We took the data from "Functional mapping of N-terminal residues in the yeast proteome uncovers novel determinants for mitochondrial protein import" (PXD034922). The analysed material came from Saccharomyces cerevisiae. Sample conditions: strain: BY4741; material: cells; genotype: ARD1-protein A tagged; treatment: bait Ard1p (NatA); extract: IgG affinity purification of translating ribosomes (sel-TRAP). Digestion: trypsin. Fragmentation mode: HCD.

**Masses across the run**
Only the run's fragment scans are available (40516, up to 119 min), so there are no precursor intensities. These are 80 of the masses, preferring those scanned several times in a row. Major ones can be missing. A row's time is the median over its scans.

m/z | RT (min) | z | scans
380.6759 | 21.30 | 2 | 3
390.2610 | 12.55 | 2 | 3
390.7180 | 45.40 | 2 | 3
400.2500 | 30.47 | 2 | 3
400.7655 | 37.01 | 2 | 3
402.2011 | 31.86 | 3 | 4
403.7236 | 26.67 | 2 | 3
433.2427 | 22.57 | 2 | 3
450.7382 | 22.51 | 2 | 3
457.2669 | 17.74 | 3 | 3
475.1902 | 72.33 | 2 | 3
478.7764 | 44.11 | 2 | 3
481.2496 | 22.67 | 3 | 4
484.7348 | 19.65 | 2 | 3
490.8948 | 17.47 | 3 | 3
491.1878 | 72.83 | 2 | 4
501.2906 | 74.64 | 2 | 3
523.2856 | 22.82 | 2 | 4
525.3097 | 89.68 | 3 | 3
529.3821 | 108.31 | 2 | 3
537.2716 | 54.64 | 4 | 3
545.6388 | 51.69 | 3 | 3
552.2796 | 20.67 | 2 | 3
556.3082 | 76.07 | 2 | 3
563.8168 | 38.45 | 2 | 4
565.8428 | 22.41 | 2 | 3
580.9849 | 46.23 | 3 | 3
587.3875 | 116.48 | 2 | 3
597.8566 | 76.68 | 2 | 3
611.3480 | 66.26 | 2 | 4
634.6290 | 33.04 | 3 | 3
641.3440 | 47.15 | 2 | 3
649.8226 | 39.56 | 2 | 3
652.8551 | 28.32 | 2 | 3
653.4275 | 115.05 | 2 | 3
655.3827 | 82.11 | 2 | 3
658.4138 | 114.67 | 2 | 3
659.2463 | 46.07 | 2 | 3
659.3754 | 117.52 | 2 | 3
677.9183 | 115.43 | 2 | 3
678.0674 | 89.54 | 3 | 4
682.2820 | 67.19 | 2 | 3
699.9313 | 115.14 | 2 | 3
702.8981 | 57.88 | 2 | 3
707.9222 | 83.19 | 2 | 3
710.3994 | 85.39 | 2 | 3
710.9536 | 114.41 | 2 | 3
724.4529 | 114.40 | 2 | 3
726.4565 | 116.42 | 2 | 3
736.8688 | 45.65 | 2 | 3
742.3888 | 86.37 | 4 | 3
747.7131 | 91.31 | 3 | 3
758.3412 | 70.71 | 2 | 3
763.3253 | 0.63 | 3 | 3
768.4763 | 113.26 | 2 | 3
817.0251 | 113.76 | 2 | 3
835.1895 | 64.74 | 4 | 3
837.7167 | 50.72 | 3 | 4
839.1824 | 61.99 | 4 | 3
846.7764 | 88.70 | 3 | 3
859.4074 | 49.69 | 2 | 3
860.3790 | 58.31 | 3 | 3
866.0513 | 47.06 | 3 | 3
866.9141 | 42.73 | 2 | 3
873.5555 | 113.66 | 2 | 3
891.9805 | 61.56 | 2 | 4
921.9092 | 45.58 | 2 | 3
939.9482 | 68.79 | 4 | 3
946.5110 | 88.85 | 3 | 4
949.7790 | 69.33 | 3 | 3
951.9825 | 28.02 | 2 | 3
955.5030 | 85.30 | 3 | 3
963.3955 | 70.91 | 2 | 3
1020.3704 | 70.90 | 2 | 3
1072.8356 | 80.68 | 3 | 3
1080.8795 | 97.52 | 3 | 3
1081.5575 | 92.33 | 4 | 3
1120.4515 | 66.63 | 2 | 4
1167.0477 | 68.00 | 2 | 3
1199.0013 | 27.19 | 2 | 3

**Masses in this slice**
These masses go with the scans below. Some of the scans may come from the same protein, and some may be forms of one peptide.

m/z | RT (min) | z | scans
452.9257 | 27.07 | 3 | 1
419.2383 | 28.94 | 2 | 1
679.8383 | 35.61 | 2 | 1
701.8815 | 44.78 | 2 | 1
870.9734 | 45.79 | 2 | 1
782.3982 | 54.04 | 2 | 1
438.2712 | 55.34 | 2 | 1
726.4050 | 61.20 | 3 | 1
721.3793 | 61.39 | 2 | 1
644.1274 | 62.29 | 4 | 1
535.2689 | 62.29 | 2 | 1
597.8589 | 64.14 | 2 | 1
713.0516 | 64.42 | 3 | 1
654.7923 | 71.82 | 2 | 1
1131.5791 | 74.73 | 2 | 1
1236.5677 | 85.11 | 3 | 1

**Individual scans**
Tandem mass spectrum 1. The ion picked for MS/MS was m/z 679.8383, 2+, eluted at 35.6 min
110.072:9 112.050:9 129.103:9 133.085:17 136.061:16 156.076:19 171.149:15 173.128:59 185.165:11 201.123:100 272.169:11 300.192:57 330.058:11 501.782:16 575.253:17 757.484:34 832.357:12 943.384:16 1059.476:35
Call: SLVVQEQGSFQH (confidence 0.90)
Source protein: Small ribosomal subunit protein uS13A (RPS18A, P0CX55)
Assigned peaks:
| m/z | ion |
|---|---|
| 110.072 | immonium H |
| 156.076 | y1 |
| 173.128 | a2 |
| 201.123 | b2 |
| 300.192 | b3 |
| 575.253 | y5 |
| 832.357 | y7 |
| 943.384 | y8-17 |
| 1059.476 | y9 |

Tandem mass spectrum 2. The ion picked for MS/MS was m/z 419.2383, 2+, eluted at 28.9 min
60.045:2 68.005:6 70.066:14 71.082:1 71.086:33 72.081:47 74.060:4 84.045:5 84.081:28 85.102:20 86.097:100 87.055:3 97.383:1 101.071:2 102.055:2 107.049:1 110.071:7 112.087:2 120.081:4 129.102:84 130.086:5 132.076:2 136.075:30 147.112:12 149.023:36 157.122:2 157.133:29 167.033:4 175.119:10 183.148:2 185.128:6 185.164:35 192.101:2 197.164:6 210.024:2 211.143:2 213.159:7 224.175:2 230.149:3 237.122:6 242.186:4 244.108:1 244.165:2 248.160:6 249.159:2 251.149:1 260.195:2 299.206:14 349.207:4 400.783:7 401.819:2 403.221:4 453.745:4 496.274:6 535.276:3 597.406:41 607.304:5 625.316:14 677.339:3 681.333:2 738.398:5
Call: VIEFTTK (confidence 0.99)
Source protein: Protein TOM71 (TOM71, P38825)
Assigned peaks:
| m/z | ion |
|---|---|
| 72.081 | immonium V |
| 74.060 | immonium T |
| 84.045 | immonium E-18 |
| 84.081 | immonium K-17 |
| 86.097 | immonium L/I |
| 102.055 | immonium E |
| 120.081 | immonium F |
| 129.102 | y1-18 |
| 130.086 | y1-17 |
| 147.112 | y1 |
| 185.164 | a2 |
| 213.159 | b2 |
| 230.149 | y2-18 |
| 248.160 | y2 |
| 349.207 | y3 |
| 496.274 | y4 |
| 607.304 | y5-18 |
| 625.316 | y5 |
| 738.398 | y6 |

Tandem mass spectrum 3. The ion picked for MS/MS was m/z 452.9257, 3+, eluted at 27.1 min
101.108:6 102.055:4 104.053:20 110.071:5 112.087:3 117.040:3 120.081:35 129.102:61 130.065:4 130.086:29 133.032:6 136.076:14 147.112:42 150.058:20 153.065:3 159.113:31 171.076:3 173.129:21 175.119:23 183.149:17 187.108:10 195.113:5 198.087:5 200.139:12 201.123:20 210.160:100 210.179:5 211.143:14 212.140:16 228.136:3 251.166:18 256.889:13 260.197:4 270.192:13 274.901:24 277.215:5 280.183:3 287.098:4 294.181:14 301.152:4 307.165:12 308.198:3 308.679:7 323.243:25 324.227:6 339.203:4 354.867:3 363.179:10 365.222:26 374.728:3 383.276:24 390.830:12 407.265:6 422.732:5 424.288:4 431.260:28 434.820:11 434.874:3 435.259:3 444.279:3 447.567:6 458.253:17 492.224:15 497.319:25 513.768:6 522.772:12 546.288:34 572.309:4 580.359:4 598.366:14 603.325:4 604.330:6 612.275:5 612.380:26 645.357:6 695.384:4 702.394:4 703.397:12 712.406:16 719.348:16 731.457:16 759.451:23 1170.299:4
Call: RLLNTNVDGNIK (confidence 0.99)
Source protein: Small ribosomal subunit protein uS13A (RPS18A, P0CX55)
Assigned peaks:
| m/z | ion |
|---|---|
| 101.108 | immonium K |
| 112.087 | immonium R-17 |
| 129.102 | y1-18 |
| 130.086 | y1-17 |
| 147.112 | y1 |
| 260.197 | y2 |
| 270.192 | b2 |
| 287.098 | int. DGN |
| 383.276 | b3 |
| 431.260 | y4 |
| 497.319 | b4 |
| 546.288 | y5 |
| 580.359 | b5-18 |
| 598.366 | b5 |
| 645.357 | y6 |
| 695.384 | b6-17 |
| 712.406 | b6 |

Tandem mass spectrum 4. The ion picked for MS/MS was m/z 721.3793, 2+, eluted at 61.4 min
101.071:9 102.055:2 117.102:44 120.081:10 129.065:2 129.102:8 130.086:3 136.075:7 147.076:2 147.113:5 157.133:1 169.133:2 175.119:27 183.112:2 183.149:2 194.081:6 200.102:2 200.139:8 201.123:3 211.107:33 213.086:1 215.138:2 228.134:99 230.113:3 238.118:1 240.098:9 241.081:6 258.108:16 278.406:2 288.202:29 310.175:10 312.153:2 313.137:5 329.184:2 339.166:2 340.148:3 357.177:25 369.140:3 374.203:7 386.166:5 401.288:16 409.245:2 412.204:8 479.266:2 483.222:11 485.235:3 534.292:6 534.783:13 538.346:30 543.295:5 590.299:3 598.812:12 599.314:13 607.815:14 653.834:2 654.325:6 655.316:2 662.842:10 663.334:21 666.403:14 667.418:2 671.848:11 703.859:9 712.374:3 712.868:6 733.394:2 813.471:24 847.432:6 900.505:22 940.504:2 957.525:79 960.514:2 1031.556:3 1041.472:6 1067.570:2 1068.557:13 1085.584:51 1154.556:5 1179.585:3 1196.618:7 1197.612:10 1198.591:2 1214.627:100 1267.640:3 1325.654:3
Call: VQEQGSFQHILR (confidence 0.99)
Source protein: Small ribosomal subunit protein uS13A (RPS18A, P0CX55)
Assigned peaks:
| m/z | ion |
|---|---|
| 101.071 | immonium Q |
| 102.055 | immonium E |
| 120.081 | immonium F |
| 175.119 | y1 |
| 200.139 | a2 |
| 211.107 | b2-17 |
| 228.134 | b2 |
| 230.113 | int. QE-28 |
| 240.098 | int. QE-18 |
| 258.108 | int. QE |
| 288.202 | y2 |
| 329.184 | a3 |
| 339.166 | b3-18 |
| 340.148 | b3-17 |
| 357.177 | b3 |
| 386.166 | int. QEQ |
| 401.288 | y3 |
| 479.266 | y8^2+ |
| 485.235 | b4 |
| 534.292 | y9-18^2+ |
| 534.783 | y9-17^2+ |
| 538.346 | y4 |
| 543.295 | y9^2+ |
| 598.812 | y10-18^2+ |
| 599.314 | y10-18^2+ M+1 |
| 607.815 | y10^2+ |
| 662.842 | y11-18^2+ |
| 663.334 | y11-17^2+ |
| 666.403 | y5 |
| 671.848 | y11^2+ |
| 712.374 | parent-18^2+ |
| 712.868 | parent-17^2+ |
| 813.471 | y6 |
| 900.505 | y7 |
| 940.504 | y8-17 |
| 957.525 | y8 |
| 1041.472 | b9 |
| 1067.570 | y9-18 |
| 1068.557 | y9-17 |
| 1085.584 | y9 |
| 1154.556 | b10 |
| 1196.618 | y10-18 |
| 1197.612 | y10-18 M+1 |
| 1214.627 | y10 |
| 1267.640 | b11 |
| 1325.654 | y11-17 |

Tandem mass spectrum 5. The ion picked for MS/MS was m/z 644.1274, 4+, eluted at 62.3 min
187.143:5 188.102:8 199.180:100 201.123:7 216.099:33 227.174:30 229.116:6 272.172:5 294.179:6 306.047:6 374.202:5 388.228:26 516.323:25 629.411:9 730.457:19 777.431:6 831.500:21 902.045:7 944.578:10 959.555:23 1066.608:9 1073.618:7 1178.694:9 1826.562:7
Call: LLNTNVDGNIKIVYALTTIKGVGR at M+1 (confidence 0.90)
Source protein: Small ribosomal subunit protein uS13A (RPS18A, P0CX55)
Assigned peaks:
| m/z | ion |
|---|---|
| 188.102 | int. NT-28 |
| 199.180 | a2 |
| 216.099 | int. NT |
| 227.174 | b2 |
| 388.228 | y4 |
| 516.323 | y5 |
| 629.411 | y6 |
| 730.457 | y7 |
| 831.500 | y8 |
| 902.045 | y17^2+ |
| 944.578 | y9 |
| 959.555 | y18^2+ |
| 1178.694 | y11 |

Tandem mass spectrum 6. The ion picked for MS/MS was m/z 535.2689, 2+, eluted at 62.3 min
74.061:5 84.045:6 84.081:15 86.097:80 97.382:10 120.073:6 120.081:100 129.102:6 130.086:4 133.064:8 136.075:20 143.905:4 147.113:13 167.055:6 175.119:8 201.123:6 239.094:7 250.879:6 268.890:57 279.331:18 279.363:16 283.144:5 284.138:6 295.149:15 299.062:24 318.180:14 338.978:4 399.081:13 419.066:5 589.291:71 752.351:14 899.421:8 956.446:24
Call: LGFYPWMR (confidence 0.99)
Source protein: Small ribosomal subunit protein uS13m (SWS2, P53937)
Assigned peaks:
| m/z | ion |
|---|---|
| 86.097 | immonium L/I |
| 120.081 | immonium F |
| 136.075 | immonium Y |
| 175.119 | y1 |
| 284.138 | int. PW |
| 295.149 | y4^2+ |
| 318.180 | b3 |
| 589.291 | y4 |
| 752.351 | y5 |
| 899.421 | y6 |
| 956.446 | y7 |

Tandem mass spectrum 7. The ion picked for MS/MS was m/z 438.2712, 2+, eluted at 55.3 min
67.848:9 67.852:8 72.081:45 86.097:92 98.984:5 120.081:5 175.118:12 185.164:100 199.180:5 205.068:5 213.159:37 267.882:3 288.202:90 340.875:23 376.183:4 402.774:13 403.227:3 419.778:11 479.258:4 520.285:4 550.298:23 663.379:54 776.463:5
Call: VIIFDIR (confidence 0.99)
Source protein: Serine/threonine-protein kinase VPS15 (VPS15, P22219)
Assigned peaks:
| m/z | ion |
|---|---|
| 72.081 | immonium V |
| 86.097 | immonium L/I |
| 120.081 | immonium F |
| 175.118 | y1 |
| 185.164 | a2 |
| 213.159 | b2 |
| 288.202 | y2 |
| 376.183 | int. IFD |
| 403.227 | y3 |
| 550.298 | y4 |
| 663.379 | y5 |
| 776.463 | y6 |

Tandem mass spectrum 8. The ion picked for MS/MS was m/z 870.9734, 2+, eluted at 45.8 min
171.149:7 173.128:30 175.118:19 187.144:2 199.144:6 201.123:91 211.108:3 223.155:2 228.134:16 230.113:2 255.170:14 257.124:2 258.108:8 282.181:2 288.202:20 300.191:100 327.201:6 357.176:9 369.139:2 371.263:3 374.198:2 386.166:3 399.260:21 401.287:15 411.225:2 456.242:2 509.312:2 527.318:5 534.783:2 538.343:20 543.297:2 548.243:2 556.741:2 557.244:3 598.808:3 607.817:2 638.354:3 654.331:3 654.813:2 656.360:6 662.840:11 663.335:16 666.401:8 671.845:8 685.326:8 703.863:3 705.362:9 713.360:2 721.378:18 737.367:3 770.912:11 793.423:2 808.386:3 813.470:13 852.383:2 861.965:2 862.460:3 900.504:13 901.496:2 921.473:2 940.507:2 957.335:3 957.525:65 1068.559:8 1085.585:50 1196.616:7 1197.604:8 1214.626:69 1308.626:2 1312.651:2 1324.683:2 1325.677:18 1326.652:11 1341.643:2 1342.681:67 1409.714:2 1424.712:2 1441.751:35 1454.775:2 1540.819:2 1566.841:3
Against scan 4, this peptide measures about 299.19 Da heavier. Shared peaks include scan 4's y6, y7, y8, y9, y9^2+, y10, y10^2+ and y11^2+. Shifted by that mass: scan 4's b2 to 527.318 (b5 here), b3 to 656.360 (b6 here).
Call: SLVVQEQGSFQHILR (confidence 0.99)
Source protein: Small ribosomal subunit protein uS13A (RPS18A, P0CX55)
Assigned peaks:
| m/z | ion |
|---|---|
| 171.149 | int. VV-28 |
| 173.128 | a2 |
| 175.118 | y1 |
| 199.144 | int. VV |
| 201.123 | b2 |
| 228.134 | int. VQ |
| 230.113 | int. QE-28 |
| 258.108 | int. QE |
| 282.181 | b3-18 |
| 288.202 | y2 |
| 300.191 | b3 |
| 327.201 | int. VVQ |
| 357.176 | int. VQE |
| 371.263 | a4 |
| 386.166 | int. QEQ |
| 399.260 | b4 |
| 401.287 | y3 |
| 456.242 | int. VVQE |
| 509.312 | b5-18 |
| 527.318 | b5 |
| 534.783 | y9-17^2+ |
| 538.343 | y4 |
| 543.297 | y9^2+ |
| 598.808 | y10-18^2+ |
| 607.817 | y10^2+ |
| 638.354 | b6-18 |
| 656.360 | b6 |
| 662.840 | y11-18^2+ |
| 663.335 | y11-17^2+ |
| 666.401 | y5 |
| 671.845 | y11^2+ |
| 721.378 | y12^2+ |
| 770.912 | y13^2+ |
| 813.470 | y6 |
| 861.965 | parent-18^2+ |
| 862.460 | parent-17^2+ |
| 900.504 | y7 |
| 940.507 | y8-17 |
| 957.525 | y8 |
| 1068.559 | y9-17 |
| 1085.585 | y9 |
| 1196.616 | y10-18 |
| 1197.604 | y10-17 |
| 1214.626 | y10 |
| 1324.683 | y11-18 |
| 1342.681 | y11 |
| 1441.751 | y12 |
| 1540.819 | y13 |

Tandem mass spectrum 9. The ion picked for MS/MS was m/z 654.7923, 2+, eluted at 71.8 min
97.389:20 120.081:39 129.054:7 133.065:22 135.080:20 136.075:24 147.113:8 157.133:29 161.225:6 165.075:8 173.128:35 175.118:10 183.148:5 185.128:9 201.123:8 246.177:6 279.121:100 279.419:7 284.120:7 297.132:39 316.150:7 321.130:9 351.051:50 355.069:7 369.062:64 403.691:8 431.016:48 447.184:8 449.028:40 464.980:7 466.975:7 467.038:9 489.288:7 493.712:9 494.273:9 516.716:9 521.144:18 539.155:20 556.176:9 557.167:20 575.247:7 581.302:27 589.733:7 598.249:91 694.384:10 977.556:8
Call: no reliable match

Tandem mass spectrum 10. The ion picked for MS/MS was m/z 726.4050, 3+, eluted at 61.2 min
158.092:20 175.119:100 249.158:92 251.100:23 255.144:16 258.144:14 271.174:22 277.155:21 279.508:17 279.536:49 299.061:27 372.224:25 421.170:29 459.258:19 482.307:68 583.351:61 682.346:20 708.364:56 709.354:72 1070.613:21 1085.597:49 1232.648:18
Call: YITQTPLKFPEYITPIPR (confidence 0.90)
Source protein: Serine/threonine-protein kinase KIN4 (KIN4, Q01919)
Assigned peaks:
| m/z | ion |
|---|---|
| 158.092 | y1-17 |
| 175.119 | y1 |
| 249.158 | a2 |
| 255.144 | y2-17 |
| 277.155 | b2 |
| 482.307 | y4 |
| 583.351 | y5 |
| 1085.597 | y9 |
| 1232.648 | y10 |

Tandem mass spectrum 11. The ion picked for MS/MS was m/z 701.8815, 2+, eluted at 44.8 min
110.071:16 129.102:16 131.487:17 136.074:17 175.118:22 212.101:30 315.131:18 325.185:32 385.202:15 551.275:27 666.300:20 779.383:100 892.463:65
Call: VSPNLLIDSSTTR (confidence 0.90)
Source protein: E3 ubiquitin-protein ligase linker protein MMS1 (MMS1, Q06211)
Assigned peaks:
| m/z | ion |
|---|---|
| 175.118 | y1 |
| 212.101 | int. PN |
| 325.185 | int. PNL |
| 551.275 | y5 |
| 666.300 | y6 |
| 779.383 | y7 |
| 892.463 | y8 |

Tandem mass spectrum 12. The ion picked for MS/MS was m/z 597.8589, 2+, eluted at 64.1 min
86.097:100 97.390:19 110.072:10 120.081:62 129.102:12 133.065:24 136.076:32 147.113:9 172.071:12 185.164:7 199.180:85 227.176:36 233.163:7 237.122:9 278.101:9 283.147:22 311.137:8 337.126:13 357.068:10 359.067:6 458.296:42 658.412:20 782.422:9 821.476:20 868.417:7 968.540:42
Call: LIFYSLPTIK (confidence 0.90)
Source protein: E3 ubiquitin-protein ligase linker protein MMS1 (MMS1, Q06211)
Assigned peaks:
| m/z | ion |
|---|---|
| 86.097 | immonium L/I |
| 120.081 | immonium F |
| 129.102 | y1-18 |
| 136.076 | immonium Y |
| 147.113 | y1 |
| 199.180 | a2 |
| 227.176 | b2 |
| 311.137 | int. FY |
| 458.296 | y4 |
| 658.412 | y6 |
| 821.476 | y7 |
| 968.540 | y8 |

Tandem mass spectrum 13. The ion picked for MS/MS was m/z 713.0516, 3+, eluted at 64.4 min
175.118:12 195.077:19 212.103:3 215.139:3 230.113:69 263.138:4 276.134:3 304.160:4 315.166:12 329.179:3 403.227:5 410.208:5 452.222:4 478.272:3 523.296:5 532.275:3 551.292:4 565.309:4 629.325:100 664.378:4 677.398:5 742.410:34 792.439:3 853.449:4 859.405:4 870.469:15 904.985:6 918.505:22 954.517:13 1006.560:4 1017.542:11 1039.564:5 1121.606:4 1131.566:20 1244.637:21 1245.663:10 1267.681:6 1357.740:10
Call: TQVSINHLLNFQLPEVER (confidence 0.99)
Source protein: E3 ubiquitin-protein ligase MAG2 (MAG2, Q06436)
Assigned peaks:
| m/z | ion |
|---|---|
| 175.118 | y1 |
| 212.103 | b2-18 |
| 230.113 | b2 |
| 276.134 | int. FQ |
| 304.160 | y2 |
| 315.166 | y5^2+ |
| 329.179 | b3 |
| 403.227 | y3 |
| 452.222 | int. SINH |
| 478.272 | int. INHL |
| 532.275 | y4 |
| 629.325 | y5 |
| 742.410 | y6 |
| 853.449 | y7-17 |
| 870.469 | y7 |
| 904.985 | y15^2+ |
| 954.517 | y16^2+ |
| 1006.560 | b9 |
| 1017.542 | y8 |
| 1131.566 | y9 |
| 1267.681 | b11 |
| 1357.740 | y11 |

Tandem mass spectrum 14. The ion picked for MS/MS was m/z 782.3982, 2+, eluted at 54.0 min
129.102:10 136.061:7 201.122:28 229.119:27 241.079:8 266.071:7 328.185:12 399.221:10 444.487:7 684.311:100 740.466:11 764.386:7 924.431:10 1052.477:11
Call: DIVAIQEQYEIDK (confidence 0.90)
Source protein: E3 ubiquitin-protein ligase MAG2 (MAG2, Q06436)
Assigned peaks:
| m/z | ion |
|---|---|
| 129.102 | y1-18 |
| 201.122 | a2 |
| 229.119 | b2 |
| 328.185 | b3 |
| 399.221 | b4 |
| 924.431 | y7 |
| 1052.477 | y8 |

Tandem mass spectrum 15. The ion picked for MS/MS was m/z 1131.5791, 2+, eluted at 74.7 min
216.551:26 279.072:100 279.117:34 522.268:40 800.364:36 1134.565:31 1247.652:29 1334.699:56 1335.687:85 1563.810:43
Call: INDQDIDLSIQEEILGGNFK at M+1 (confidence 0.55)
Source protein: E3 ubiquitin-protein ligase MAG2 (MAG2, Q06436), if the peptide is right
Assigned peaks:
| m/z | ion |
|---|---|
| 522.268 | y5 |
| 1134.565 | y10 |
| 1247.652 | y11 |
| 1334.699 | y12 |

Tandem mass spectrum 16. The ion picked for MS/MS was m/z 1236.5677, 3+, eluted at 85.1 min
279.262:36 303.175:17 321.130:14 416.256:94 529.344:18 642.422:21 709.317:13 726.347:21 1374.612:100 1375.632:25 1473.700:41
Call: NQQQQVLMDFLNDEGSSNWVDDDEEELILQR (confidence 0.60)
Source protein: mRNA transport factor GFD1 (GFD1, Q04839), if the peptide is right
Assigned peaks:
| m/z | ion |
|---|---|
| 303.175 | y2 |
| 416.256 | y3 |
| 529.344 | y4 |
| 642.422 | y5 |
| 709.317 | b6-17 |
| 726.347 | b6 |
| 1374.612 | y11 |
| 1473.700 | y12 |

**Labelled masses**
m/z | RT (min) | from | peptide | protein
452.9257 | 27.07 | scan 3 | RLLNTNVDGNIK | RPS18A
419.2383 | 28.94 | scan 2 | VIEFTTK | TOM71
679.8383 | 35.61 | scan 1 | SLVVQEQGSFQH | RPS18A
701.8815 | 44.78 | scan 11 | VSPNLLIDSSTTR | MMS1
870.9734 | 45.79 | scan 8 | SLVVQEQGSFQHILR | RPS18A
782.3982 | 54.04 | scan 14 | DIVAIQEQYEIDK | MAG2
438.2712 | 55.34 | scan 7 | VIIFDIR | VPS15
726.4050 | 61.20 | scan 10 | YITQTPLKFPEYITPIPR | KIN4
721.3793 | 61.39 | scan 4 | VQEQGSFQHILR | RPS18A
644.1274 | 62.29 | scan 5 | LLNTNVDGNIKIVYALTTIKGVGR at M+1 | RPS18A
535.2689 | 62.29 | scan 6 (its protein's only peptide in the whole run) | LGFYPWMR | SWS2 (rests on one peptide)
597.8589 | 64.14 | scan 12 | LIFYSLPTIK | MMS1
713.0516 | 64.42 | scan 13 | TQVSINHLLNFQLPEVER | MAG2
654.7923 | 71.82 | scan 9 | not assigned | -
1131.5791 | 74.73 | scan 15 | INDQDIDLSIQEEILGGNFK at M+1 (uncertain) | MAG2, if the peptide is right
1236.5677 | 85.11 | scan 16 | NQQQQVLMDFLNDEGSSNWVDDDEEELILQR (uncertain) | GFD1, if the peptide is right

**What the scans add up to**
- Scans 1, 3, 4, 5 and 8: 5 peptides of Small ribosomal subunit protein uS13A (RPS18A, P0CX55). These scans cover residues 2-40 of its 146 residues.
- Scans 11 and 12: 2 peptides of E3 ubiquitin-protein ligase linker protein MMS1 (MMS1, Q06211). These scans cover residues 38-50 and 1193-1202 of its 1407 residues.
- Scans 13 and 14: 2 peptides of E3 ubiquitin-protein ligase MAG2 (MAG2, Q06436). These scans cover residues 110-127 and 340-352 of its 670 residues. Scan 15 may belong here too.